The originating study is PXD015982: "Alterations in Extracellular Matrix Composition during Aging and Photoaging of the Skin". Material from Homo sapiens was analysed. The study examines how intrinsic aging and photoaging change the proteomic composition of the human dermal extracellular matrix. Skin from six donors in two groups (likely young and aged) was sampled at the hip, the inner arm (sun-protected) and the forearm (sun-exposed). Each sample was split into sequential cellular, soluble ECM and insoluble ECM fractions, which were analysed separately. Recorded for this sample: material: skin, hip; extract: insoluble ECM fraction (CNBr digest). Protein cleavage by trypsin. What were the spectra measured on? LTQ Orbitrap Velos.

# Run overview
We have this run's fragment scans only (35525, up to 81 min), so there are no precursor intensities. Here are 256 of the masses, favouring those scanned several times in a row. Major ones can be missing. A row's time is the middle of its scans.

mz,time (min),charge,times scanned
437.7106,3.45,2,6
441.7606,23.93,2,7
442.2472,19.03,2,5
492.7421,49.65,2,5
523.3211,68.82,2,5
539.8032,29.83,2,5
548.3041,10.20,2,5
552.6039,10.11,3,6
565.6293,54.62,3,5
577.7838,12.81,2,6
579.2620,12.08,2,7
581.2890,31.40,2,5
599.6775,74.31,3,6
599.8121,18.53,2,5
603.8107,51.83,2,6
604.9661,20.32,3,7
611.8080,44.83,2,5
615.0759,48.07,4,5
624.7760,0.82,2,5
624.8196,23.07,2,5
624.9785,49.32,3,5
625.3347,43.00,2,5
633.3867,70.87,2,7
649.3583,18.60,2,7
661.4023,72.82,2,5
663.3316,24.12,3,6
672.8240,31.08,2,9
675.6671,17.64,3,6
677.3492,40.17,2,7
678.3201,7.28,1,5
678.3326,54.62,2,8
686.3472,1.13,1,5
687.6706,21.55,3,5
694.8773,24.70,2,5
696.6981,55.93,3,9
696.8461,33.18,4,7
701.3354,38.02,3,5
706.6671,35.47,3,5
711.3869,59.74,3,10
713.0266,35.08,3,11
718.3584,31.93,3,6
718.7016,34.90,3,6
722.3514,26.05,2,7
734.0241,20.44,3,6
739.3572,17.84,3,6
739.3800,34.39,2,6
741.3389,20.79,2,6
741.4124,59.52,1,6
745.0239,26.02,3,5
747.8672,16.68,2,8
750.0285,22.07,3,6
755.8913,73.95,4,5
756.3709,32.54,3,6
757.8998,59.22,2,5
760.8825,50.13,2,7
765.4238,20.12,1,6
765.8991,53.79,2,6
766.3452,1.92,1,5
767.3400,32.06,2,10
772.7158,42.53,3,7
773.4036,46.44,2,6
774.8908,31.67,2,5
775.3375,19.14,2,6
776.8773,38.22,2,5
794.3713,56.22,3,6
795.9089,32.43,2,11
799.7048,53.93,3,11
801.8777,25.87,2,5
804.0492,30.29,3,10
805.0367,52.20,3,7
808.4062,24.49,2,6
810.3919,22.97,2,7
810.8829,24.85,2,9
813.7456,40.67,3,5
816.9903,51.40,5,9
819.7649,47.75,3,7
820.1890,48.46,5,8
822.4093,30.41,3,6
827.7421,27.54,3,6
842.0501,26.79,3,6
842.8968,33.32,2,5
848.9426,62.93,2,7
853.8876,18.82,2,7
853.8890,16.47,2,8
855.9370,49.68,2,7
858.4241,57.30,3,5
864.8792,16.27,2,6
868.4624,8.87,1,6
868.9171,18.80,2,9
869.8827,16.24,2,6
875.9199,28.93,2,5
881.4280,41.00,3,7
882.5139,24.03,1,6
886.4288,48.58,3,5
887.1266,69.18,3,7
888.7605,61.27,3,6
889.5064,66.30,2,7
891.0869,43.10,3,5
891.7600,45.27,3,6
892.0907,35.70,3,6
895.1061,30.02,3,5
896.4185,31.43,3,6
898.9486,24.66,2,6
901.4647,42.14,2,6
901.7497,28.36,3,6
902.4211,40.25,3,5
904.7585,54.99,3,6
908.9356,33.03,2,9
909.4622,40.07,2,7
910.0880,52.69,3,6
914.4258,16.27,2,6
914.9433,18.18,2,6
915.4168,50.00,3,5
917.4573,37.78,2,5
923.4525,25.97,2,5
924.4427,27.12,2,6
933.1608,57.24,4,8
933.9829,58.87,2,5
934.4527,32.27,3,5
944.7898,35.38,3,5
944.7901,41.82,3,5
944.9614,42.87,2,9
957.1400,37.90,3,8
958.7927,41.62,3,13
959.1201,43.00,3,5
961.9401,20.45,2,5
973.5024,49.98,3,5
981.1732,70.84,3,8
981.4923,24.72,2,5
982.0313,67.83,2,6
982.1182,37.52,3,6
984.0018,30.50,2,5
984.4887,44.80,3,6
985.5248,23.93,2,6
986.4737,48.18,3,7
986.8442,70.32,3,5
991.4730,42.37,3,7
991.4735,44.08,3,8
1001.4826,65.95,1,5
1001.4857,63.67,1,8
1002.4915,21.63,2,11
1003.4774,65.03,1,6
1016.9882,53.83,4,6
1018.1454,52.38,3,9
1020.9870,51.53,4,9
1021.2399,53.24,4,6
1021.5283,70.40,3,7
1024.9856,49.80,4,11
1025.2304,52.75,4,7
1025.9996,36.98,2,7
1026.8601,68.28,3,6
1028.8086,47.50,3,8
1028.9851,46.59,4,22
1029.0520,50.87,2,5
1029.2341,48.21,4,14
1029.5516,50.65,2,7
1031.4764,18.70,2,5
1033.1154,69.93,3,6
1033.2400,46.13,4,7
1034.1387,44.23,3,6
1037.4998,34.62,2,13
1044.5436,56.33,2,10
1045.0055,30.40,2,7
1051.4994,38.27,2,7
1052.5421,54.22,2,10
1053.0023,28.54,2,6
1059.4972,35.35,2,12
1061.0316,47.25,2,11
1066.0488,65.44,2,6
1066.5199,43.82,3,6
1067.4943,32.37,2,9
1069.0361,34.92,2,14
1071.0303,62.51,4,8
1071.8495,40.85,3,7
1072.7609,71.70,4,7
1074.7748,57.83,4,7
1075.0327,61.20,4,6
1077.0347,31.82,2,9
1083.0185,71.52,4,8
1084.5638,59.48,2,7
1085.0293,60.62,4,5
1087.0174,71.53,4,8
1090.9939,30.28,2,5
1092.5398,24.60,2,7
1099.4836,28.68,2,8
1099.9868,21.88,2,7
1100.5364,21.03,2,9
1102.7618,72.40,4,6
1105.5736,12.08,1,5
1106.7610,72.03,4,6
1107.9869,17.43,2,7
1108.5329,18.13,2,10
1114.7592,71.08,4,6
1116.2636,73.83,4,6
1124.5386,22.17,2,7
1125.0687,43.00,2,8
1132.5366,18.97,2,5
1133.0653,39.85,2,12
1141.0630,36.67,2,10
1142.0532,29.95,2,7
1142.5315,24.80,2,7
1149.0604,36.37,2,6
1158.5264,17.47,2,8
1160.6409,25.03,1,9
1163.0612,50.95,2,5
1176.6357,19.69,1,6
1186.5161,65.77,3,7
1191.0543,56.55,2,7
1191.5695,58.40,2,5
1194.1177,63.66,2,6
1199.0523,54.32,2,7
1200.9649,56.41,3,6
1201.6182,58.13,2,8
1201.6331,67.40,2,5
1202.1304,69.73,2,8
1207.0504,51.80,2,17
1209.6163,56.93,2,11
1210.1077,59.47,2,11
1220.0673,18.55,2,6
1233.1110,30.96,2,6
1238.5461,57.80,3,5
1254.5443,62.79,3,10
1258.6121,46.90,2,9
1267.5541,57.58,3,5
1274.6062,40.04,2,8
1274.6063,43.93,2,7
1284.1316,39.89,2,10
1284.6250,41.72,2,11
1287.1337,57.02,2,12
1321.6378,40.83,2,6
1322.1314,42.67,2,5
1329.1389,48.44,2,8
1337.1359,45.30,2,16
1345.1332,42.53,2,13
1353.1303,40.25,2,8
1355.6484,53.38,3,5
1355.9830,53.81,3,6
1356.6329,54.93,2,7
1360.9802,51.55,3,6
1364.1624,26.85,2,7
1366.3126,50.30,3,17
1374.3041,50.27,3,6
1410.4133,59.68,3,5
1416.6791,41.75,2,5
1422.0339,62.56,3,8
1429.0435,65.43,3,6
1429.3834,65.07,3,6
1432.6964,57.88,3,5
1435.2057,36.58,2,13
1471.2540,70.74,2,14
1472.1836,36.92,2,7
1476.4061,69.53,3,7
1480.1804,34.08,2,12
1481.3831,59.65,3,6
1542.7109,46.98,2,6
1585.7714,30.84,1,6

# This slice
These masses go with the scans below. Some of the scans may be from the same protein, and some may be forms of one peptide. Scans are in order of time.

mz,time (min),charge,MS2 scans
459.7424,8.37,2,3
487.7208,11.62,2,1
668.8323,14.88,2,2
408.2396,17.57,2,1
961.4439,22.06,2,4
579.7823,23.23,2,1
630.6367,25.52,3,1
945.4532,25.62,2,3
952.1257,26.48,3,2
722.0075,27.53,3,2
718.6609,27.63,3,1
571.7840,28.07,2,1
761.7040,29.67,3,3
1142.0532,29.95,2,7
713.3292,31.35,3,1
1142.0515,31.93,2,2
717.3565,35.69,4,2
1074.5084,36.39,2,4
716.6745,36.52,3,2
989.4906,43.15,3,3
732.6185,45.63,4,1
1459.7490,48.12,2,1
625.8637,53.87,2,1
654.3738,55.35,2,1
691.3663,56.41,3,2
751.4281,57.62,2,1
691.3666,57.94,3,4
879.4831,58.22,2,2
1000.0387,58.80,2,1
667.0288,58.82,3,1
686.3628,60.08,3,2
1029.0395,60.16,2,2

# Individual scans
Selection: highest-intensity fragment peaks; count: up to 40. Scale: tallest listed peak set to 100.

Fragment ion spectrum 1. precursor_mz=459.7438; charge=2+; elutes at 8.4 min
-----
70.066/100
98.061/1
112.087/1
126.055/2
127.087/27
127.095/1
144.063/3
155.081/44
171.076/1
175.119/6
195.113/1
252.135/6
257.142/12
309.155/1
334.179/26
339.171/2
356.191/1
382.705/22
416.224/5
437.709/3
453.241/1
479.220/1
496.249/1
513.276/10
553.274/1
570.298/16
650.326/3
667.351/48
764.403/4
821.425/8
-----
Top hit: PGPPGPSGPR
Confidence in the match: firm, 99%
From: Collagen alpha-1(III) chain (COL3A1, P02461)
What each peak is:
175.119  y1
416.224  y4
513.276  y5
257.142  y5²⁺
570.298  y6
667.351  y7
334.179  y7²⁺
764.403  y8
382.705  y8²⁺
821.425  y9
155.081  b2
252.135  b3
496.249  y5-NH3
553.274  y6-NH3
650.326  y7-NH3
127.087  a2
195.113  internal-PP
309.155  internal-GPPG
70.066  imm. P
112.087  imm. R-NH3

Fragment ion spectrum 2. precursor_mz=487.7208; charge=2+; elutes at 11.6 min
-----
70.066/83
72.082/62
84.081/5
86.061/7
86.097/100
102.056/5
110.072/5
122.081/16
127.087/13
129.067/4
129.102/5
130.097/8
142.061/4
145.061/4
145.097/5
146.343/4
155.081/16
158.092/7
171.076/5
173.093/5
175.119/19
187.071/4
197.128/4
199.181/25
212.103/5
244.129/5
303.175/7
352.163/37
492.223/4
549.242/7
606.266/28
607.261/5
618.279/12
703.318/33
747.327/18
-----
Top hit: DGVPGGP(+15.99)GM(+15.99)R
Confidence in the match: fair, 75%
Competing matches: none of these [speculative, 25%]
From: Collagen alpha-1(III) chain (COL3A1, P02461), if the peptide is right
What each peak is:
175.119  y1
492.223  y4
549.242  y5
606.266  y6
703.318  y7
352.163  y7²⁺
158.092  y1-NH3
145.061  a2
244.129  a3
127.087  internal-PG-CO
155.081  internal-PG
171.076  internal-GP(+15.99)
197.128  internal-VP
212.103  internal-PGG
70.066  imm. P
72.082  imm. V

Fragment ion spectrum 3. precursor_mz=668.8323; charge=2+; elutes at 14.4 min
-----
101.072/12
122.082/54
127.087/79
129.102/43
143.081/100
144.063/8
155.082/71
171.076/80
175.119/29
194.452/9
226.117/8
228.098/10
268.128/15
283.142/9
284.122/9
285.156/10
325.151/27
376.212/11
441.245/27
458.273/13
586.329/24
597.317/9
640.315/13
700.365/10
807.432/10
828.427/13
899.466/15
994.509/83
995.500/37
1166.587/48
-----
Top hit: GP(+15.99)PGP(+15.99)AGANGAP(+15.99)GLR
Confidence in the match: speculative, 30%
Competing matches: GP(+15.99)P(+15.99)GPAGANGAP(+15.99)GLR [speculative, 25%]; GPP(+15.99)GP(+15.99)AGANGAP(+15.99)GLR [speculative, 15%]; none of these [speculative, 30%]
From: Collagen alpha-1(III) chain (COL3A1, P02461), if the peptide is right
What each peak is (first sequence):
175.119  y1
458.273  y4
586.329  y6
700.365  y7
828.427  y9
899.466  y10
1166.587  y13
640.315  y14²⁺
171.076  b2
268.128  b3
325.151  b4
441.245  y4-NH3
995.500  y11-NH3
143.081  a2
127.087  internal-PG-CO
155.082  internal-PG

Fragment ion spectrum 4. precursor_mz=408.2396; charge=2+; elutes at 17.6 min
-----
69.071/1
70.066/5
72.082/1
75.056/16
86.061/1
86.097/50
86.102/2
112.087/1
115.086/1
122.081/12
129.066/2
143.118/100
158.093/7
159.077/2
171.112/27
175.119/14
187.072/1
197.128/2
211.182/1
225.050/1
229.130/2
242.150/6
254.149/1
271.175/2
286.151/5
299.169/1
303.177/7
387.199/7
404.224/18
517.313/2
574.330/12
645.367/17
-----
Top hit: GIAGITGAR
Confidence in the match: firm, 99%
From: Collagen alpha-1(III) chain (COL3A1, P02461)
What each peak is:
175.119  y1
303.177  y3
404.224  y4
517.313  y5
574.330  y6
645.367  y7
171.112  b2
242.150  b3
299.169  b4
158.093  y1-NH3
229.130  y2-NH3
286.151  y3-NH3
387.199  y4-NH3
143.118  a2
271.175  a4
129.066  internal-AG
159.077  internal-TG
86.097  imm. L/I
112.087  imm. R-NH3

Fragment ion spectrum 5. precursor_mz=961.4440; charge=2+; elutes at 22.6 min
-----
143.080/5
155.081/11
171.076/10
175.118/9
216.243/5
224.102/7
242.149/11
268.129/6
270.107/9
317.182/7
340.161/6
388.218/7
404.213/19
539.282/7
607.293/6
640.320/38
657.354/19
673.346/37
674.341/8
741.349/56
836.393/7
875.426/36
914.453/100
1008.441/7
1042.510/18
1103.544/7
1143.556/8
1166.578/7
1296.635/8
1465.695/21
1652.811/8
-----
Top hit: DGPP(+15.99)GPAGNTGAPGSP(+15.99)GVSGP(+15.99)K
Confidence in the match: speculative, 15%
Competing matches: DGPP(+15.99)GPAGNTGAP(+15.99)GSPGVSGP(+15.99)K [speculative, 15%]; none of these [fair, 70%]
From: Collagen alpha-1(III) chain (COL3A1, P02461), if the peptide is right
What each peak is (first sequence):
317.182  y3
404.213  y4
673.346  y7
914.453  y10
1042.510  y12
1143.556  y13
1652.811  y19
875.426  y20²⁺
270.107  b3
1008.441  b12
242.149  y2-H2O
1296.635  y15-H2O
1465.695  y17-NH3
143.080  internal-P(+15.99)G-CO
155.081  internal-GP
171.076  internal-P(+15.99)G
268.129  internal-GPP(+15.99)
340.161  internal-PAGN

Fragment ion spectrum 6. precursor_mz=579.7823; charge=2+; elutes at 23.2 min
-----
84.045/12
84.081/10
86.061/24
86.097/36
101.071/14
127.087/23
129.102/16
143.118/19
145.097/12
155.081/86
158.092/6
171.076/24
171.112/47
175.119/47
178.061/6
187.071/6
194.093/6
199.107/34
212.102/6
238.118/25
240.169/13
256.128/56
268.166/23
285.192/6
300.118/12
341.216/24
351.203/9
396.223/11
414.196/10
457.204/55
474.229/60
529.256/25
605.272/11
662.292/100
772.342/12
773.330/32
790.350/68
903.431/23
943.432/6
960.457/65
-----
Top hit: TPGLQGMP(+15.99)GER
Confidence in the match: firm, 99%
From: Collagen alpha-1(III) chain (COL3A1, P02461)
What each peak is:
175.119  y1
474.229  y4
605.272  y5
662.292  y6
790.350  y7
903.431  y8
960.457  y9
529.256  y10²⁺
199.107  b2
256.128  b3
158.092  y1-NH3
457.204  y4-NH3
772.342  y7-H2O
773.330  y7-NH3
943.432  y9-NH3
238.118  b3-H2O
351.203  b4-H2O
171.112  a2
127.087  internal-PG-CO
155.081  internal-PG
171.076  internal-P(+15.99)G
187.071  internal-GE
268.166  internal-PGL
300.118  internal-P(+15.99)GE
396.223  internal-PGLQ
84.045  imm. E-H2O
86.097  imm. L/I
101.071  imm. Q

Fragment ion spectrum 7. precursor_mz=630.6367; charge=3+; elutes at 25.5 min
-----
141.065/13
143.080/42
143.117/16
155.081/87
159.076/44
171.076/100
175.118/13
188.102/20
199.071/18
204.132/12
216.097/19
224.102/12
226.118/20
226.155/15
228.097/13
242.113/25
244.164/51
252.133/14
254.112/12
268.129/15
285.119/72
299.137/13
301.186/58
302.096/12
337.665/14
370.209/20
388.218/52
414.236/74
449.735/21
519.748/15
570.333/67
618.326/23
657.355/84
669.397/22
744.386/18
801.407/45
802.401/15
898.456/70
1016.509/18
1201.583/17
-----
Top hit: DGPPGPAGNTGAPGSP(+15.99)GVSGPK
Confidence in the match: tentative, 40%
Competing matches: none of these [tentative, 60%]
From: Collagen alpha-1(III) chain (COL3A1, P02461), if the peptide is right
What each peak is:
244.164  y2
301.186  y3
388.218  y4
657.355  y7
744.386  y8
801.407  y9
898.456  y10
449.735  y10²⁺
226.155  y2-H2O
370.209  y4-H2O
242.113  a3
226.118  internal-GPA
252.133  internal-GPP

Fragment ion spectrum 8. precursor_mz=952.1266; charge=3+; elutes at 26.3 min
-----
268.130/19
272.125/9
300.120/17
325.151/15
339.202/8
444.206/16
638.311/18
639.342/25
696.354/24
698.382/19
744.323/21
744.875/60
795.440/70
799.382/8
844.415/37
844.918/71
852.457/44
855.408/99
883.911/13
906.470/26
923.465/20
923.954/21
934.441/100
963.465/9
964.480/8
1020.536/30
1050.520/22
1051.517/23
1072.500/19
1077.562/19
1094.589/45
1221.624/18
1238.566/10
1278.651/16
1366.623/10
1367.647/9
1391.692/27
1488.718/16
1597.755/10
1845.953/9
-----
Top hit: GAP(+15.99)GEKGEGGP(+15.99)P(+15.99)GVAGPP(+15.99)GGSGPAGPP(+15.99)GPQGVK
Confidence in the match: speculative, 30%
Competing matches: none of these [fair, 70%]
From: Collagen alpha-1(III) chain (COL3A1, P02461), if the peptide is right
What each peak is:
698.382  y7
795.440  y8
852.457  y9
1020.536  y11
1077.562  y12
1221.624  y14
1278.651  y15
1391.692  y16
696.354  y16²⁺
744.875  y17²⁺
1238.566  b14
1366.623  b16
906.470  y10-NH3
268.130  internal-GPP(+15.99)
300.120  internal-P(+15.99)GE
325.151  internal-GPP(+15.99)G
444.206  internal-EKGE

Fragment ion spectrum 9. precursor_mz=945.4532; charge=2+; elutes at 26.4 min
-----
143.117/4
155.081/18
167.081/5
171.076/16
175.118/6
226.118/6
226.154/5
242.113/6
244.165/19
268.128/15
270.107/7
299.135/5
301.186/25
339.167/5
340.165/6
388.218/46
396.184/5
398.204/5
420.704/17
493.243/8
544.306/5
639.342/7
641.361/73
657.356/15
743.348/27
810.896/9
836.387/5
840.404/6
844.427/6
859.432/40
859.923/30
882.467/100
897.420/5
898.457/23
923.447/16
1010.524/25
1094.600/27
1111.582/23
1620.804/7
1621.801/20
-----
Top hit: DGPP(+15.99)GPAGNTGAPGSPGVSGPK
Confidence in the match: speculative, 35%
Competing matches: none of these [fair, 65%]
From: Collagen alpha-1(III) chain (COL3A1, P02461), if the peptide is right
What each peak is:
244.165  y2
301.186  y3
388.218  y4
544.306  y6
641.361  y7
882.467  y10
1010.524  y12
1111.582  y13
1620.804  y19
810.896  y19²⁺
859.432  y20²⁺
270.107  b3
226.154  y2-H2O
242.113  a3
155.081  internal-GP
171.076  internal-P(+15.99)G
226.118  internal-GPA
268.128  internal-GPP(+15.99)
299.135  internal-GSPG
339.167  internal-P(+15.99)GPA
398.204  internal-PGVSG
493.243  internal-PP(+15.99)GPAG

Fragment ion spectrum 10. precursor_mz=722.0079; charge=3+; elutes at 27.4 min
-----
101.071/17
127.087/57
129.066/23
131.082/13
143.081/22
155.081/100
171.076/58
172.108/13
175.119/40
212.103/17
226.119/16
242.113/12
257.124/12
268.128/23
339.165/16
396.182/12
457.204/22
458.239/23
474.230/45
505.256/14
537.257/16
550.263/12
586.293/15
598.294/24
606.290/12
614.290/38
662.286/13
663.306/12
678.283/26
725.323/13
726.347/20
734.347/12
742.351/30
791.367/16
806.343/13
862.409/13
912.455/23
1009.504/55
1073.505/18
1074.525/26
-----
Top hit: GAAGPP(+15.99)GPP(+15.99)GAAGTPGLQGM(+15.99)P(+15.99)GER
Confidence in the match: speculative, 25%
Competing matches: none of these [fair, 75%]
From: Collagen alpha-1(III) chain (COL3A1, P02461), if the peptide is right
What each peak is:
175.119  y1
474.230  y4
678.283  y6
806.343  y7
1073.505  y10
537.257  y10²⁺
129.066  b2
257.124  b4
734.347  b9
791.367  b10
862.409  b11
457.204  y4-NH3
614.290  y6-CH4SO
742.351  y7-CH4SO
912.455  y9-CH4SO
1009.504  y10-CH4SO
505.256  y10-CH4SO²⁺
101.071  a2
172.108  a3
226.119  internal-AGP
242.113  internal-P(+15.99)GA
268.128  internal-GPP(+15.99)
339.165  internal-AGPP(+15.99)

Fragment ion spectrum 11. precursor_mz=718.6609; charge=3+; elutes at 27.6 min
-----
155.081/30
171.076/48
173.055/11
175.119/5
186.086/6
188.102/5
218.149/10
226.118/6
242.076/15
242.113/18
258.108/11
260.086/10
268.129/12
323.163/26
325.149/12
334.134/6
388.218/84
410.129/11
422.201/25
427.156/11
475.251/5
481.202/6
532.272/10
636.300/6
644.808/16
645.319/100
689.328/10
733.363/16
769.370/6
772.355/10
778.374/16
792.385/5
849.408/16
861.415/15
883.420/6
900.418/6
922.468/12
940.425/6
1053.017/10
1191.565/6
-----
Top hit: GSDGQPGPP(+15.99)GPP(+15.99)GTAGFP(+15.99)GSP(+15.99)GAK
Confidence in the match: speculative, 35%
Competing matches: none of these [fair, 65%]
From: Collagen alpha-1(III) chain (COL3A1, P02461), if the peptide is right
What each peak is:
218.149  y2
388.218  y4
475.251  y5
532.272  y6
645.319  y7
323.163  y7²⁺
792.385  y8
849.408  y9
1191.565  y13
644.808  y14²⁺
778.374  y17²⁺
260.086  b3
636.300  y14-NH3²⁺
769.370  y17-H2O²⁺
242.076  b3-H2O
427.156  b5-H2O
155.081  internal-PG
171.076  internal-P(+15.99)G
173.055  internal-DG
186.086  internal-GQ
226.118  internal-QP
242.113  internal-P(+15.99)GA
258.108  internal-P(+15.99)GS
268.129  internal-GPP(+15.99)
325.149  internal-GPP(+15.99)G
422.201  internal-PGPP(+15.99)G

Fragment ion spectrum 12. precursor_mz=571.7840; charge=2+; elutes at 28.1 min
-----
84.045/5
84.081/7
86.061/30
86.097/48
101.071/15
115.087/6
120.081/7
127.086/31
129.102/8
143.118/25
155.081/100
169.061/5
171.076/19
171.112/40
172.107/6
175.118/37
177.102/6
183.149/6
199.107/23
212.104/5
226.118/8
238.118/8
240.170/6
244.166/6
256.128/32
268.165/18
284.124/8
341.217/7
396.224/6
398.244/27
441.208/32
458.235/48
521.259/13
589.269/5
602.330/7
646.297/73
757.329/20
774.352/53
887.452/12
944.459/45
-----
Against scan 6, the neutral mass is about 16.00 Da lighter. The peaks in common include that scan's b2, b3 and y1. Moved by the same mass: that scan's y4 to 458.235, y5 to 589.269, y6 to 646.297, y7 to 774.352, y9 to 944.459.
Top hit: TPGLQGMPGER
Confidence in the match: firm, 99%
From: Collagen alpha-1(III) chain (COL3A1, P02461)
What each peak is:
175.118  y1
458.235  y4
589.269  y5
646.297  y6
774.352  y7
944.459  y9
521.259  y10²⁺
199.107  b2
256.128  b3
441.208  y4-NH3
757.329  y7-NH3
238.118  b3-H2O
171.112  a2
127.086  internal-PG-CO
155.081  internal-PG
268.165  internal-PGL
284.124  internal-PGE
396.224  internal-PGLQ
84.045  imm. E-H2O
86.097  imm. L/I
101.071  imm. Q

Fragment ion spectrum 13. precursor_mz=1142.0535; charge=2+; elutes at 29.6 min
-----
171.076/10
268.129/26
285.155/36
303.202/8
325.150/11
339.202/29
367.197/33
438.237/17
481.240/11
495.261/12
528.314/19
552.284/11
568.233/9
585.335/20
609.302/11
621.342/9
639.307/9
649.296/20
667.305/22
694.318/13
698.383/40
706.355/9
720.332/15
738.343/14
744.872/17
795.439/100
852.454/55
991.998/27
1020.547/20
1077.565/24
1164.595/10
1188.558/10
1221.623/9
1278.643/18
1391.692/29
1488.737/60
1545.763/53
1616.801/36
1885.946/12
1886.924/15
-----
Top hit: GEGGPP(+15.99)GVAGPP(+15.99)GGSGPAGPP(+15.99)GPQGVK
Confidence in the match: fair, 70%
Competing matches: none of these [speculative, 30%]
From: Collagen alpha-1(III) chain (COL3A1, P02461), if the peptide is right
What each peak is:
303.202  y3
528.314  y5
585.335  y6
698.383  y7
795.439  y8
852.454  y9
1020.547  y11
1077.565  y12
1164.595  y13
1221.623  y14
1278.643  y15
1391.692  y16
1488.737  y17
744.872  y17²⁺
1545.763  y18
1616.801  y19
1885.946  y22
991.998  y23²⁺
568.233  b7
667.305  b8
738.343  b9
649.296  b8-H2O
720.332  b9-H2O
639.307  a8
171.076  internal-P(+15.99)G
268.129  internal-GPP(+15.99)
285.155  internal-QGV
325.150  internal-GGPP(+15.99)
367.197  internal-PP(+15.99)GV
438.237  internal-PP(+15.99)GVA

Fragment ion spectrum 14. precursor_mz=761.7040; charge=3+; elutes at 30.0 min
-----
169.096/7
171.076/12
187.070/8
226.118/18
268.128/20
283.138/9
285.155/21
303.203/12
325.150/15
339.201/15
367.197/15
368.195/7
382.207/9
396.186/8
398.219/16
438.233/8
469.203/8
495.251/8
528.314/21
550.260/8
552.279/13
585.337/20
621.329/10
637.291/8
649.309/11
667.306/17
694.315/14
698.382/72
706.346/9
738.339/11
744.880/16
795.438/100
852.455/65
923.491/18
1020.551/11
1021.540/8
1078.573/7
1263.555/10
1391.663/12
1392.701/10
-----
Top hit: GEGGPP(+15.99)GVAGPP(+15.99)GGSGPAGPP(+15.99)GPQGVK
Confidence in the match: speculative, 35%
Competing matches: none of these [fair, 65%]
From: Collagen alpha-1(III) chain (COL3A1, P02461), if the peptide is right
What each peak is:
303.203  y3
528.314  y5
585.337  y6
698.382  y7
795.438  y8
398.219  y8²⁺
852.455  y9
923.491  y10
1020.551  y11
744.880  y17²⁺
187.070  b2
667.306  b8
738.339  b9
1263.555  b16
169.096  internal-PA
171.076  internal-P(+15.99)G
226.118  internal-PQ
268.128  internal-GPP(+15.99)
283.138  internal-GPQ
285.155  internal-QGV
325.150  internal-GGPP(+15.99)
367.197  internal-PP(+15.99)GV
382.207  internal-PQGV
396.186  internal-P(+15.99)GPQ
438.233  internal-PP(+15.99)GVA
469.203  internal-PP(+15.99)GGSG
550.260  internal-PP(+15.99)GPQG
552.279  internal-P(+15.99)GPQGV

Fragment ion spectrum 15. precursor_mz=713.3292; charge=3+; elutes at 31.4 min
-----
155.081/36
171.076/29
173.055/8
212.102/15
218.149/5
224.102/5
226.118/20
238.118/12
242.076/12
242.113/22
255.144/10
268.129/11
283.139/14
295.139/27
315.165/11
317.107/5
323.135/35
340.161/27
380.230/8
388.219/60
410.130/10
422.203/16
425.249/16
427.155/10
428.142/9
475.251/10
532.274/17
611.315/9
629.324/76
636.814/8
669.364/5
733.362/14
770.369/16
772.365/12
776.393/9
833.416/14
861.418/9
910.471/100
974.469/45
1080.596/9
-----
Top hit: GSDGQPGPP(+15.99)GPP(+15.99)GTAGFPGSP(+15.99)GAK
Confidence in the match: speculative, 30%
Competing matches: GSDGQP(+15.99)GPPGPP(+15.99)GTAGFPGSP(+15.99)GAK [speculative, 5%]; none of these [fair, 65%]
From: Collagen alpha-1(III) chain (COL3A1, P02461), if the peptide is right
What each peak is (first sequence):
218.149  y2
388.219  y4
475.251  y5
532.274  y6
629.324  y7
315.165  y7²⁺
776.393  y8
833.416  y9
636.814  y14²⁺
770.369  y17²⁺
317.107  b4
611.315  y7-H2O
242.076  b3-H2O
427.155  b5-H2O
428.142  b5-NH3
224.102  internal-PGS-H2O
242.113  internal-PGS
268.129  internal-GPP(+15.99)
283.139  internal-GQP
340.161  internal-GQPG
422.203  internal-PGPP(+15.99)G

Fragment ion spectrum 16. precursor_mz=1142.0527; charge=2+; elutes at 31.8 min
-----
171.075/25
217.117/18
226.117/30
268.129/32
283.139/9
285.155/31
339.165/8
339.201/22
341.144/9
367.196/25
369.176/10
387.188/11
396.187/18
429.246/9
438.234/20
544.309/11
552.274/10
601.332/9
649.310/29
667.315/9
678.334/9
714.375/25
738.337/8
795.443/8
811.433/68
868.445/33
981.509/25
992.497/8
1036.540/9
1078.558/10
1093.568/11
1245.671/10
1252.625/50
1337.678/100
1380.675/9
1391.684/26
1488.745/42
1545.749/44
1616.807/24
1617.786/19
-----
Top hit: GEGGPP(+15.99)GVAGPPGGSGPAGPP(+15.99)GP(+15.99)QGVK
Confidence in the match: speculative, 35%
Competing matches: none of these [fair, 65%]
From: Collagen alpha-1(III) chain (COL3A1, P02461), if the peptide is right
What each peak is:
544.309  y5
601.332  y6
714.375  y7
811.433  y8
868.445  y9
1036.540  y11
1093.568  y12
1391.684  y16
1488.745  y17
1545.749  y18
1616.807  y19
667.315  b8
738.337  b9
226.117  internal-AGP
268.129  internal-GPP(+15.99)
283.139  internal-GPAG
285.155  internal-QGV
339.165  internal-AGPP(+15.99)
341.144  internal-EGGP
367.196  internal-PP(+15.99)GV
396.187  internal-PPGGS
438.234  internal-PP(+15.99)GVA

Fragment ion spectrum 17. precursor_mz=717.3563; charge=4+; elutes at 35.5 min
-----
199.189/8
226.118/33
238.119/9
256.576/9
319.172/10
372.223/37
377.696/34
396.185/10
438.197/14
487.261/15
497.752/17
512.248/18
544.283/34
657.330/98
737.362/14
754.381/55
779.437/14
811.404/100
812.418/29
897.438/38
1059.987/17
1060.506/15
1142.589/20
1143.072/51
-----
Top hit: GDAGAP(+15.99)GERGPPGLAGAPGLRGGAGPP(+15.99)GPEGGK
Confidence in the match: speculative, 10%
Competing matches: GDAGAPGERGPP(+15.99)GLAGAPGLRGGAGPP(+15.99)GPEGGK [speculative, 10%]; GDAGAPGERGPPGLAGAP(+15.99)GLRGGAGPP(+15.99)GPEGGK [speculative, 10%]; none of these [fair, 70%]
From: Collagen alpha-1(III) chain (COL3A1, P02461), if the peptide is right
What each peak is (first sequence):
487.261  y5
544.283  y6
657.330  y7
754.381  y8
377.696  y8²⁺
811.404  y9
737.362  y8-NH3
1060.506  b12-H2O

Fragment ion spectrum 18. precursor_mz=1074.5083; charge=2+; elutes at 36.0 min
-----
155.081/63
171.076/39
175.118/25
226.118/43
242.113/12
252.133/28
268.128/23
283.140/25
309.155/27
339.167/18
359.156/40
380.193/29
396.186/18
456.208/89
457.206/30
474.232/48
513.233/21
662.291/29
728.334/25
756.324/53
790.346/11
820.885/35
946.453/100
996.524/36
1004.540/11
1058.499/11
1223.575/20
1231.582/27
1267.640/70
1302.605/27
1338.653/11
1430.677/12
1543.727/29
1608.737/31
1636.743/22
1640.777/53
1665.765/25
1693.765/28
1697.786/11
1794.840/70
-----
Relative to scan 6, the neutral mass is about 989.45 Da heavier. Shared peaks include scan 6's y1, y4, y6 and y7.
Top hit: GAAGPPGPP(+15.99)GAAGTP(+15.99)GLQGMP(+15.99)GER
Confidence in the match: fair, 75%
Competing matches: none of these [speculative, 25%]
From: Collagen alpha-1(III) chain (COL3A1, P02461), if the peptide is right
What each peak is:
175.118  y1
474.232  y4
662.291  y6
790.346  y7
1231.582  y12
1302.605  y13
1430.677  y15
1640.777  y17
820.885  y17²⁺
1697.786  y18
1794.840  y19
946.453  y20²⁺
1543.727  b19
457.206  y4-NH3
226.118  internal-AGP
242.113  internal-P(+15.99)GA
252.133  internal-GPP
268.128  internal-GPP(+15.99)
309.155  internal-GPPG
339.167  internal-PP(+15.99)GA

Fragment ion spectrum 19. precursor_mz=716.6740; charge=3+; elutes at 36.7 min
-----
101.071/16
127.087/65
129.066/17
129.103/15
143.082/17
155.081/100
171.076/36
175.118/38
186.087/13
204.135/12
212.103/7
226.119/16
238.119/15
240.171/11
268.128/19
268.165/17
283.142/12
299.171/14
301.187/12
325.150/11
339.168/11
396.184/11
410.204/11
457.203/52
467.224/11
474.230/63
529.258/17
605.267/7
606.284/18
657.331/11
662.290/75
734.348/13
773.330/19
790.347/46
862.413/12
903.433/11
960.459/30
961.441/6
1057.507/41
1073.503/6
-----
Compared with scan 6, this peptide measures about 989.45 Da heavier. Recurring here: that scan's y1, y4, y5, y6, y7, y8, y9 and y10²⁺.
Top hit: GAAGPP(+15.99)GPP(+15.99)GAAGTPGLQGMP(+15.99)GER
Confidence in the match: tentative, 55%
Competing matches: GAAGPPGP(+15.99)P(+15.99)GAAGTPGLQGMP(+15.99)GER [speculative, 5%]; GAAGP(+15.99)P(+15.99)GPPGAAGTPGLQGMP(+15.99)GER [speculative, 5%]; none of these [speculative, 35%]
From: Collagen alpha-1(III) chain (COL3A1, P02461), if the peptide is right
What each peak is (first sequence):
175.118  y1
474.230  y4
605.267  y5
662.290  y6
790.347  y7
903.433  y8
960.459  y9
1057.507  y10
529.258  y10²⁺
129.066  b2
467.224  b6
734.348  b9
862.413  b11
457.203  y4-NH3
773.330  y7-NH3
1073.503  b14-H2O
101.071  a2
127.087  internal-GP-CO
143.082  internal-AA
155.081  internal-GP
171.076  internal-P(+15.99)G
186.087  internal-QG
226.119  internal-AGP
268.128  internal-GPP(+15.99)
268.165  internal-PGL
299.171  internal-GLQ
325.150  internal-GPP(+15.99)G
339.168  internal-AGPP(+15.99)
410.204  internal-PP(+15.99)GAA

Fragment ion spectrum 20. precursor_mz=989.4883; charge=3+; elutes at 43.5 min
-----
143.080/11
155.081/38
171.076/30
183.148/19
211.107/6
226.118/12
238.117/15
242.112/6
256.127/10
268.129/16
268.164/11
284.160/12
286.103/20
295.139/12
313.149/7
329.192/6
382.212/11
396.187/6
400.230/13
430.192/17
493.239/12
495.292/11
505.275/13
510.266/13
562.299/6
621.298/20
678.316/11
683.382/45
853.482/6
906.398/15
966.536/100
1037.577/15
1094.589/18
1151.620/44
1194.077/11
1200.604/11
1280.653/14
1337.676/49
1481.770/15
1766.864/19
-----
Top hit: GPTGPIGP(+15.99)P(+15.99)GPAGQP(+15.99)GDKGEGGAP(+15.99)GLP(+15.99)GIAGPR
Confidence in the match: speculative, 20%
Competing matches: GPTGPIGPP(+15.99)GP(+15.99)AGQP(+15.99)GDKGEGGAP(+15.99)GLP(+15.99)GIAGPR [speculative, 20%]; none of these [tentative, 60%]
From: Collagen alpha-1(III) chain (COL3A1, P02461), if the peptide is right
What each peak is (first sequence):
329.192  y3
400.230  y4
683.382  y7
853.482  y9
966.536  y10
1037.577  y11
1094.589  y12
1151.620  y13
1280.653  y14
1337.676  y15
1194.077  y26²⁺
155.081  b2
256.127  b3
313.149  b4
238.117  b3-H2O
295.139  b4-H2O
505.275  b6-H2O
562.299  b7-H2O
143.080  internal-GP(+15.99)-CO
171.076  internal-GP(+15.99)
226.118  internal-GPA
242.112  internal-QP(+15.99)
268.129  internal-P(+15.99)GP
268.164  internal-GPI
284.160  internal-IGP(+15.99)
286.103  internal-P(+15.99)GD
396.187  internal-P(+15.99)GPAG
430.192  internal-DKGE

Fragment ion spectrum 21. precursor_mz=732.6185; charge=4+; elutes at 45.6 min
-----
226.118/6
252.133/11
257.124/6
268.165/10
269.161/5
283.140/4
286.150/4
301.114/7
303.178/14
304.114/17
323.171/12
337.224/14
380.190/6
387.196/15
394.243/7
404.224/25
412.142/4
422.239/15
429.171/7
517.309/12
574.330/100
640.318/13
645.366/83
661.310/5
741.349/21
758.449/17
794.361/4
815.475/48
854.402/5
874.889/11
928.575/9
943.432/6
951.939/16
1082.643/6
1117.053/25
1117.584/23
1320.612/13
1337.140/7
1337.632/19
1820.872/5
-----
Top hit: GDAGQP(+15.99)GEKGSPGAQGPP(+15.99)GAPGPLGIAGITGAR
Confidence in the match: speculative, 10%
Competing matches: GDAGQP(+15.99)GEKGSP(+15.99)GAQGPPGAPGPLGIAGITGAR [speculative, 10%]; GDAGQPGEKGSP(+15.99)GAQGPP(+15.99)GAPGPLGIAGITGAR [speculative, 10%]; none of these [fair, 70%]
From: Collagen alpha-1(III) chain (COL3A1, P02461), if the peptide is right
What each peak is (first sequence):
303.178  y3
404.224  y4
517.309  y5
574.330  y6
645.366  y7
758.449  y8
815.475  y9
1082.643  y12
301.114  b4
429.171  b5
874.889  b20²⁺
951.939  b22²⁺
286.150  y3-NH3
387.196  y4-NH3
412.142  b5-NH3
943.432  b22-NH3²⁺
226.118  internal-PGA
252.133  internal-PGP
257.124  internal-AGQ
268.165  internal-GPL
283.140  internal-QGP
323.171  internal-APGP
422.239  internal-PGPLG

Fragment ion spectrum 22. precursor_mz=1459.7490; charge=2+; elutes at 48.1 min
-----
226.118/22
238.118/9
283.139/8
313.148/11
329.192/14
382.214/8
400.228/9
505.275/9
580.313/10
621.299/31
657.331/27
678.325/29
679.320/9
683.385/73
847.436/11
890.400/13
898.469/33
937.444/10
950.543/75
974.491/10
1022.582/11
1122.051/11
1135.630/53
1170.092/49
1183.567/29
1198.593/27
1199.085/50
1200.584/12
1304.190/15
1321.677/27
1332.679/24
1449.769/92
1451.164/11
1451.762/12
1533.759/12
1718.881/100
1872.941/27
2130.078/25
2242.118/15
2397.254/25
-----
Top hit: GPTGPIGPP(+15.99)GPAGQPGDKGEGGAPGLP(+15.99)GIAGPR
Confidence in the match: tentative, 40%
Competing matches: none of these [tentative, 60%]
From: Collagen alpha-1(III) chain (COL3A1, P02461), if the peptide is right
What each peak is:
329.192  y3
400.228  y4
683.385  y7
950.543  y10
1135.630  y13
1321.677  y15
1449.769  y16
1718.881  y19
2242.118  y25
1170.092  y26²⁺
1198.593  y27²⁺
313.148  b4
580.313  b7
847.436  b10
1200.584  b14
238.118  b3-H2O
505.275  b6-H2O
1183.567  b14-NH3
226.118  internal-QP
283.139  internal-GQP
1199.085  y27²⁺+i

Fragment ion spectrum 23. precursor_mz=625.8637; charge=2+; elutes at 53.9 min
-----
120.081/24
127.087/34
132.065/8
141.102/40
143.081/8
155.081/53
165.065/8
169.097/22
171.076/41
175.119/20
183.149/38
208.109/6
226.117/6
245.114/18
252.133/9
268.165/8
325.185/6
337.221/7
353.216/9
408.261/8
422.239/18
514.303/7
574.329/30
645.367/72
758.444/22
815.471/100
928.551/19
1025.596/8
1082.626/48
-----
Compared with scan 4, the neutral mass is about 435.25 Da heavier. Recurring here: scan 4's y1, y6 and y7.
Top hit: APGPLGIAGITGAR
Confidence in the match: firm, 99%
From: Collagen alpha-1(III) chain (COL3A1, P02461)
What each peak is:
175.119  y1
574.329  y6
645.367  y7
758.444  y8
815.471  y9
928.551  y10
1025.596  y11
1082.626  y12
169.097  b2
226.117  b3
208.109  b3-H2O
141.102  a2
127.087  internal-PG-CO
155.081  internal-PG
252.133  internal-PGP
268.165  internal-GPL
325.185  internal-GPLG
422.239  internal-PGPLG

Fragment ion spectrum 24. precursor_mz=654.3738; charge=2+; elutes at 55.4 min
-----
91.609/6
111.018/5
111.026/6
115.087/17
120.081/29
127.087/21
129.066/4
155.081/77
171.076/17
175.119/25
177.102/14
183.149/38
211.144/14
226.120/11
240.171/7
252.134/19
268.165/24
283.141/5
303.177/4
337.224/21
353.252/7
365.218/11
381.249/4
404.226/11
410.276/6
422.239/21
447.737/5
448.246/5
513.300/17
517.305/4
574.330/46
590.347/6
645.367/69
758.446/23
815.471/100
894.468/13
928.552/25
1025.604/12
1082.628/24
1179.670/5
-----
Compared with scan 23, this peptide measures about 57.02 Da heavier. Recurring here: that scan's y1, y6, y7, y8, y9, y10, y11 and y12. Shifted by that mass: scan 23's b2 to 226.120 (b3 here), b3 to 283.141 (b4 here).
Top hit: GAPGPLGIAGITGAR
Confidence in the match: firm, 99%
From: Collagen alpha-1(III) chain (COL3A1, P02461)
What each peak is:
175.119  y1
303.177  y3
404.226  y4
517.305  y5
574.330  y6
645.367  y7
758.446  y8
815.471  y9
928.552  y10
1025.604  y11
513.300  y11²⁺
1082.628  y12
1179.670  y13
590.347  y13²⁺
129.066  b2
226.120  b3
283.141  b4
127.087  internal-PG-CO
155.081  internal-PG
183.149  internal-PL-CO
211.144  internal-PL
252.134  internal-PGP
268.165  internal-GPL
365.218  internal-PGPL
381.249  internal-PLGI
422.239  internal-PGPLG

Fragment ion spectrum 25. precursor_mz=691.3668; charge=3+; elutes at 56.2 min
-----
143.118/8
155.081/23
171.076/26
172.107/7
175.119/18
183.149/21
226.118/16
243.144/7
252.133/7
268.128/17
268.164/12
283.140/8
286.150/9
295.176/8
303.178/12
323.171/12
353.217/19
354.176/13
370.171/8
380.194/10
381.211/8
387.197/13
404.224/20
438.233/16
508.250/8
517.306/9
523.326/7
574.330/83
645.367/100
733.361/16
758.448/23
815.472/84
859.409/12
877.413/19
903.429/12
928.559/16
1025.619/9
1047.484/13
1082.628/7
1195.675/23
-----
Compared with scan 24, this peptide measures about 764.35 Da heavier. Recurring here: scan 24's y5, y6, y7, y8, y9, y10, y11 and y12. Shifted by that mass: that scan's b4 to 1047.484 (b13 here).
Top hit: GSPGAQGPPGAP(+15.99)GPLGIAGITGAR
Confidence in the match: good, 90%
From: Collagen alpha-1(III) chain (COL3A1, P02461)
What each peak is:
175.119  y1
303.178  y3
404.224  y4
517.306  y5
574.330  y6
645.367  y7
758.448  y8
815.472  y9
928.559  y10
1025.619  y11
1082.628  y12
1195.675  y13
370.171  b5
877.413  b11
1047.484  b13
286.150  y3-NH3
387.197  y4-NH3
859.409  b11-H2O
155.081  internal-PG
171.076  internal-P(+15.99)G
226.118  internal-PGA
252.133  internal-GPP
268.128  internal-P(+15.99)GP
268.164  internal-GPL
283.140  internal-QGP
323.171  internal-PPGA
354.176  internal-PGAQ
380.194  internal-QGPP
381.211  internal-P(+15.99)GPL
438.233  internal-P(+15.99)GPLG
508.250  internal-PGAQGP

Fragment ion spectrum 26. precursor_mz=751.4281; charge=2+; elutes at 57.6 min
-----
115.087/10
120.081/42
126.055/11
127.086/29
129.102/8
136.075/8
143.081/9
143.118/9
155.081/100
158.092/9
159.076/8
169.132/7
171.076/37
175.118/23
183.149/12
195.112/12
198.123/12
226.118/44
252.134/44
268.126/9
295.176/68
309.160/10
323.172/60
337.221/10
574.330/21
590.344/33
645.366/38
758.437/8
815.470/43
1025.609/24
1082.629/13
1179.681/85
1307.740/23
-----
Relative to scan 24, the neutral mass is about 194.11 Da heavier. Shared peaks include that scan's y1, y6, y7, y9, y11, y12, y13 and y13²⁺. Moved by the same mass: scan 24's b2 to 323.172 (b4 here).
Top hit: PPGAPGPLGIAGITGAR
Confidence in the match: firm, 99%
From: Collagen alpha-1(III) chain (COL3A1, P02461)
What each peak is:
175.118  y1
574.330  y6
645.366  y7
815.470  y9
1025.609  y11
1082.629  y12
1179.681  y13
590.344  y13²⁺
1307.740  y15
195.112  b2
252.134  b3
323.172  b4
158.092  y1-NH3
295.176  a4
127.086  internal-PG-CO
155.081  internal-PG
159.076  internal-TG
226.118  internal-PGA

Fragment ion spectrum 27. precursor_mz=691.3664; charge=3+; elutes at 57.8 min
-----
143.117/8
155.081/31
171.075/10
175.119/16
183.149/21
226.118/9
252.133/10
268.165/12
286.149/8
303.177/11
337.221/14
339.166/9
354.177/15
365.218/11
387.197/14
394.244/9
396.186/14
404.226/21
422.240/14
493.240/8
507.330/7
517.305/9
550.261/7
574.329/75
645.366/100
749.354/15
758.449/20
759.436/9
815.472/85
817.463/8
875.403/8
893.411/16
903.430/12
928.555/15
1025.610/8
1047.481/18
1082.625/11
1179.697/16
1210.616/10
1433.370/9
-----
Same precursor as scan 25, but 2 min later. A modification may sit on another residue here, which would move the fragments between the two sites. Recurring here: that scan's y5, y6, y7, y8, y9, y10, y11 and y12.
Top hit: GSPGAQGPP(+15.99)GAPGPLGIAGITGAR
Confidence in the match: tentative, 50%
Competing matches: GSP(+15.99)GAQGPPGAPGPLGIAGITGAR [speculative, 15%]; none of these [speculative, 35%]
From: Collagen alpha-1(III) chain (COL3A1, P02461), if the peptide is right
What each peak is (first sequence):
175.119  y1
303.177  y3
404.226  y4
517.305  y5
574.329  y6
645.366  y7
758.449  y8
815.472  y9
928.555  y10
1025.610  y11
1082.625  y12
893.411  b11
1047.481  b13
286.149  y3-NH3
387.197  y4-NH3
875.403  b11-H2O
155.081  internal-PG
171.075  internal-P(+15.99)G
226.118  internal-PGA
252.133  internal-PGP
268.165  internal-GPL
339.166  internal-PP(+15.99)GA
354.177  internal-PGAQ
365.218  internal-PGPL
396.186  internal-QGPP(+15.99)
422.240  internal-PGPLG
493.240  internal-PP(+15.99)GAPG

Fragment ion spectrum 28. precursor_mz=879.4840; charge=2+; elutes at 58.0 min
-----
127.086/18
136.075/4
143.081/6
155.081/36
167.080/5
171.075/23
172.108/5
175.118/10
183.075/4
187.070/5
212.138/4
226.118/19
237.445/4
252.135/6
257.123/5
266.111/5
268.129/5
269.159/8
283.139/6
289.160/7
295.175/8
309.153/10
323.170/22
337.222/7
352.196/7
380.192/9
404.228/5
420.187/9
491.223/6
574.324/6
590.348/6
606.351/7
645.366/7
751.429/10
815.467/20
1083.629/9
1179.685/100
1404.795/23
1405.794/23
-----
Against scan 26, this peptide measures about 256.11 Da heavier. Recurring here: that scan's y1, y6, y7, y9, y13 and y13²⁺.
Top hit: AQGPPGAPGPLGIAGITGAR
Confidence in the match: good, 90%
From: Collagen alpha-1(III) chain (COL3A1, P02461)
What each peak is:
175.118  y1
404.228  y4
574.324  y6
645.366  y7
815.467  y9
1179.685  y13
590.348  y13²⁺
1404.795  y16
751.429  y17²⁺
257.123  b3
183.075  b2-NH3
491.223  b6-NH3
172.108  a2
127.086  internal-GP-CO
155.081  internal-GP
226.118  internal-PGA
252.135  internal-GPP
283.139  internal-QGP
309.153  internal-GPPG
323.170  internal-PPGA
380.192  internal-QGPP
1405.794  y16+i

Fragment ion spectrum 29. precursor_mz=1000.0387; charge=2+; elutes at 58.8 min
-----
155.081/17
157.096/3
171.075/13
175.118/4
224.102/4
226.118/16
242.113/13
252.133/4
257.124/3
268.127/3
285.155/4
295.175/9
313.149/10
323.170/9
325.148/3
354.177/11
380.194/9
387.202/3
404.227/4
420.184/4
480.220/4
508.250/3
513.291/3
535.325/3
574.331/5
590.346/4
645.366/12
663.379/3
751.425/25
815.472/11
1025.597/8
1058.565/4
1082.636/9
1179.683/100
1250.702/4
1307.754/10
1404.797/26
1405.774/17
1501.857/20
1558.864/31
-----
Compared with scan 28, the neutral mass is about 241.11 Da heavier. The peaks in common include scan 28's y4, y6, y7, y9, y13, y13²⁺, y16 and y17²⁺.
Top hit: SPGAQGPPGAPGPLGIAGITGAR
Confidence in the match: firm, 99%
From: Collagen alpha-1(III) chain (COL3A1, P02461)
What each peak is:
175.118  y1
404.227  y4
574.331  y6
645.366  y7
815.472  y9
1025.597  y11
1082.636  y12
1179.683  y13
590.346  y13²⁺
1250.702  y14
1307.754  y15
1404.797  y16
1501.857  y17
751.425  y17²⁺
1558.864  y18
242.113  b3
313.149  b4
387.202  y4-NH3
224.102  b3-H2O
480.220  b6-H2O
157.096  a2
285.155  a4
155.081  internal-PG
226.118  internal-PGA
252.133  internal-GPP
257.124  internal-GAQ
323.170  internal-PPGA
354.177  internal-PGAQ
380.194  internal-QGPP
508.250  internal-PGAQGP
535.325  internal-PGPLGI

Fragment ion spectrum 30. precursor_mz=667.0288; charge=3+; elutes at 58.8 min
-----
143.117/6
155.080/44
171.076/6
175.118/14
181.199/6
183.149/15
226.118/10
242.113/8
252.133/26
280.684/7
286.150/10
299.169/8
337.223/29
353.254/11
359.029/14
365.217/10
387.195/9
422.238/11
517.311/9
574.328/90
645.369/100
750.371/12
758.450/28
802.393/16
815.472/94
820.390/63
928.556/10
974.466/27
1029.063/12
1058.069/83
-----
The same neutral mass as scan 29, at another charge and at about the same time. The peaks in common include that scan's b3, y1, y6, y7 and y9.
Top hit: SPGAQGPPGAPGPLGIAGITGAR
Confidence in the match: good, 90%
From: Collagen alpha-1(III) chain (COL3A1, P02461)
What each peak is:
175.118  y1
517.311  y5
574.328  y6
645.369  y7
758.450  y8
815.472  y9
928.556  y10
242.113  b3
820.390  b10
974.466  b12
286.150  y3-NH3
387.195  y4-NH3
802.393  b10-H2O
155.080  internal-PG
226.118  internal-PGA
252.133  internal-GPP
299.169  internal-GIAG
365.217  internal-PGPL
422.238  internal-PGPLG

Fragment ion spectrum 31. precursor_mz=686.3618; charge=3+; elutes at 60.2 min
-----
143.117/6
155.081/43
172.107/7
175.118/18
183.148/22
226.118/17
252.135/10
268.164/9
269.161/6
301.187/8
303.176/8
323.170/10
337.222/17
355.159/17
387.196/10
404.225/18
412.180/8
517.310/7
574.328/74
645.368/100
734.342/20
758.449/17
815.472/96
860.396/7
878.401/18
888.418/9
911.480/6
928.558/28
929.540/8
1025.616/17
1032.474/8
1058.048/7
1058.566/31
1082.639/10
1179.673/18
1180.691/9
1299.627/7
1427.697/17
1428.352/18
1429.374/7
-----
Compared with scan 25, the neutral mass is about 15.02 Da lighter. Shared peaks include scan 25's y5, y6, y7, y8, y9, y10, y11 and y12. Shifted by that mass: scan 25's b13 to 1032.474.
Top hit: GSPGAQ(+0.98)GPPGAPGPLGIAGITGAR
Confidence in the match: good, 85%
Competing matches: none of these [speculative, 15%]
From: Collagen alpha-1(III) chain (COL3A1, P02461)
What each peak is:
175.118  y1
303.176  y3
404.225  y4
517.310  y5
574.328  y6
645.368  y7
758.449  y8
815.472  y9
928.558  y10
1025.616  y11
1082.639  y12
1179.673  y13
878.401  b11
1032.474  b13
1299.627  b16
387.196  y4-NH3
860.396  b11-H2O
155.081  internal-PG
226.118  internal-PGA
252.135  internal-GPP
268.164  internal-GPL
323.170  internal-PPGA
355.159  internal-PGAQ(+0.98)
412.180  internal-PGAQ(+0.98)G

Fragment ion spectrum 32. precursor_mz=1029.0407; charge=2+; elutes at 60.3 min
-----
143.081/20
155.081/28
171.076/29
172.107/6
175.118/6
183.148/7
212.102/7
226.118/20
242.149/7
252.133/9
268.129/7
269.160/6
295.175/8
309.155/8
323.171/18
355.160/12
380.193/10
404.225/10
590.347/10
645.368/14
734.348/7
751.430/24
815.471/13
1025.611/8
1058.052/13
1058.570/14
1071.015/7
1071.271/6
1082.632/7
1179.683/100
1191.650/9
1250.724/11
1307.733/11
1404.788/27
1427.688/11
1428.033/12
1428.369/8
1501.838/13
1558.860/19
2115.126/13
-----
The same neutral mass as scan 31, at another charge and at about the same time. The peaks in common include scan 31's y1, y4, y7, y9, y11, y12 and y13.
Top hit: GSPGAQ(+0.98)GPPGAPGPLGIAGITGAR
Confidence in the match: good, 85%
Competing matches: none of these [speculative, 15%]
From: Collagen alpha-1(III) chain (COL3A1, P02461)
What each peak is:
175.118  y1
404.225  y4
645.368  y7
815.471  y9
1025.611  y11
1082.632  y12
1179.683  y13
590.347  y13²⁺
1250.724  y14
1307.733  y15
1404.788  y16
1501.838  y17
751.430  y17²⁺
1558.860  y18
155.081  internal-PG
226.118  internal-PGA
242.149  internal-GIA
252.133  internal-GPP
309.155  internal-GPPG
323.171  internal-PPGA
355.160  internal-PGAQ(+0.98)
380.193  internal-PGAPG

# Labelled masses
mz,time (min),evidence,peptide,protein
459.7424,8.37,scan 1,PGPPGPSGPR,COL3A1
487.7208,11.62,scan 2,DGVPGGP(+15.99)GM(+15.99)R (uncertain),"COL3A1, if the peptide is right"
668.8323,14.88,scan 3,GP(+15.99)PGP(+15.99)AGANGAP(+15.99)GLR (only a guess),"COL3A1, if the peptide is right"
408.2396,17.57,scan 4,GIAGITGAR,COL3A1
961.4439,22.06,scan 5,DGPP(+15.99)GPAGNTGAPGSP(+15.99)GVSGP(+15.99)K (only a guess),"COL3A1, if the peptide is right"
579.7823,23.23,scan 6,TPGLQGMP(+15.99)GER,COL3A1
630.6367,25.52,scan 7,DGPPGPAGNTGAPGSP(+15.99)GVSGPK (only a guess),"COL3A1, if the peptide is right"
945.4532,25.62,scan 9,DGPP(+15.99)GPAGNTGAPGSPGVSGPK (only a guess),"COL3A1, if the peptide is right"
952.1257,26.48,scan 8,GAP(+15.99)GEKGEGGP(+15.99)P(+15.99)GVAGPP(+15.99)GGSGPAGPP(+15.99)GPQGVK (only a guess),"COL3A1, if the peptide is right"
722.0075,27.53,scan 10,GAAGPP(+15.99)GPP(+15.99)GAAGTPGLQGM(+15.99)P(+15.99)GER (only a guess),"COL3A1, if the peptide is right"
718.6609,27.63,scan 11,GSDGQPGPP(+15.99)GPP(+15.99)GTAGFP(+15.99)GSP(+15.99)GAK (only a guess),"COL3A1, if the peptide is right"
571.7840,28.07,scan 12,TPGLQGMPGER,COL3A1
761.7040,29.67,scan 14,GEGGPP(+15.99)GVAGPP(+15.99)GGSGPAGPP(+15.99)GPQGVK (only a guess),"COL3A1, if the peptide is right"
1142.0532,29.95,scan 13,GEGGPP(+15.99)GVAGPP(+15.99)GGSGPAGPP(+15.99)GPQGVK (uncertain),"COL3A1, if the peptide is right"
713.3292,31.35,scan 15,GSDGQPGPP(+15.99)GPP(+15.99)GTAGFPGSP(+15.99)GAK (only a guess),"COL3A1, if the peptide is right"
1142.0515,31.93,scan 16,GEGGPP(+15.99)GVAGPPGGSGPAGPP(+15.99)GP(+15.99)QGVK (only a guess),"COL3A1, if the peptide is right"
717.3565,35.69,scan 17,GDAGAP(+15.99)GERGPPGLAGAPGLRGGAGPP(+15.99)GPEGGK (only a guess),"COL3A1, if the peptide is right"
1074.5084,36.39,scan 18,GAAGPPGPP(+15.99)GAAGTP(+15.99)GLQGMP(+15.99)GER (uncertain),"COL3A1, if the peptide is right"
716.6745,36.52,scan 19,GAAGPP(+15.99)GPP(+15.99)GAAGTPGLQGMP(+15.99)GER (uncertain),"COL3A1, if the peptide is right"
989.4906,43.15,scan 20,GPTGPIGP(+15.99)P(+15.99)GPAGQP(+15.99)GDKGEGGAP(+15.99)GLP(+15.99)GIAGPR (only a guess),"COL3A1, if the peptide is right"
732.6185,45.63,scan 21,GDAGQP(+15.99)GEKGSPGAQGPP(+15.99)GAPGPLGIAGITGAR (only a guess),"COL3A1, if the peptide is right"
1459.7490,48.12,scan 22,GPTGPIGPP(+15.99)GPAGQPGDKGEGGAPGLP(+15.99)GIAGPR (only a guess),"COL3A1, if the peptide is right"
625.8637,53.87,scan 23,APGPLGIAGITGAR,COL3A1
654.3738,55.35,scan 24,GAPGPLGIAGITGAR,COL3A1
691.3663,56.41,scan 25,GSPGAQGPPGAP(+15.99)GPLGIAGITGAR,COL3A1
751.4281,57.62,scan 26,PPGAPGPLGIAGITGAR,COL3A1
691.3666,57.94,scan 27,GSPGAQGPP(+15.99)GAPGPLGIAGITGAR (uncertain),"COL3A1, if the peptide is right"
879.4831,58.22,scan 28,AQGPPGAPGPLGIAGITGAR,COL3A1
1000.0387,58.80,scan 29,SPGAQGPPGAPGPLGIAGITGAR,COL3A1
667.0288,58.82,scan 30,SPGAQGPPGAPGPLGIAGITGAR,COL3A1
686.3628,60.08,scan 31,GSPGAQ(+0.98)GPPGAPGPLGIAGITGAR,COL3A1
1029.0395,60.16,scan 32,GSPGAQ(+0.98)GPPGAPGPLGIAGITGAR,COL3A1

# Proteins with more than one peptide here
- Scans 1, 4, 6, 12, 23, 24, 25, 26, 28, 29, 30, 31 and 32: 9 peptides of Collagen alpha-1(III) chain (COL3A1, P02461). These scans cover residues 563-572, 721-731 and 933-956 of its 1466 residues. Scans 2, 3, 5, 7, 8, 9, 10, 11, 13, 14, 15, 16, 17, 18, 19, 20, 21, 22 and 27 may belong here too.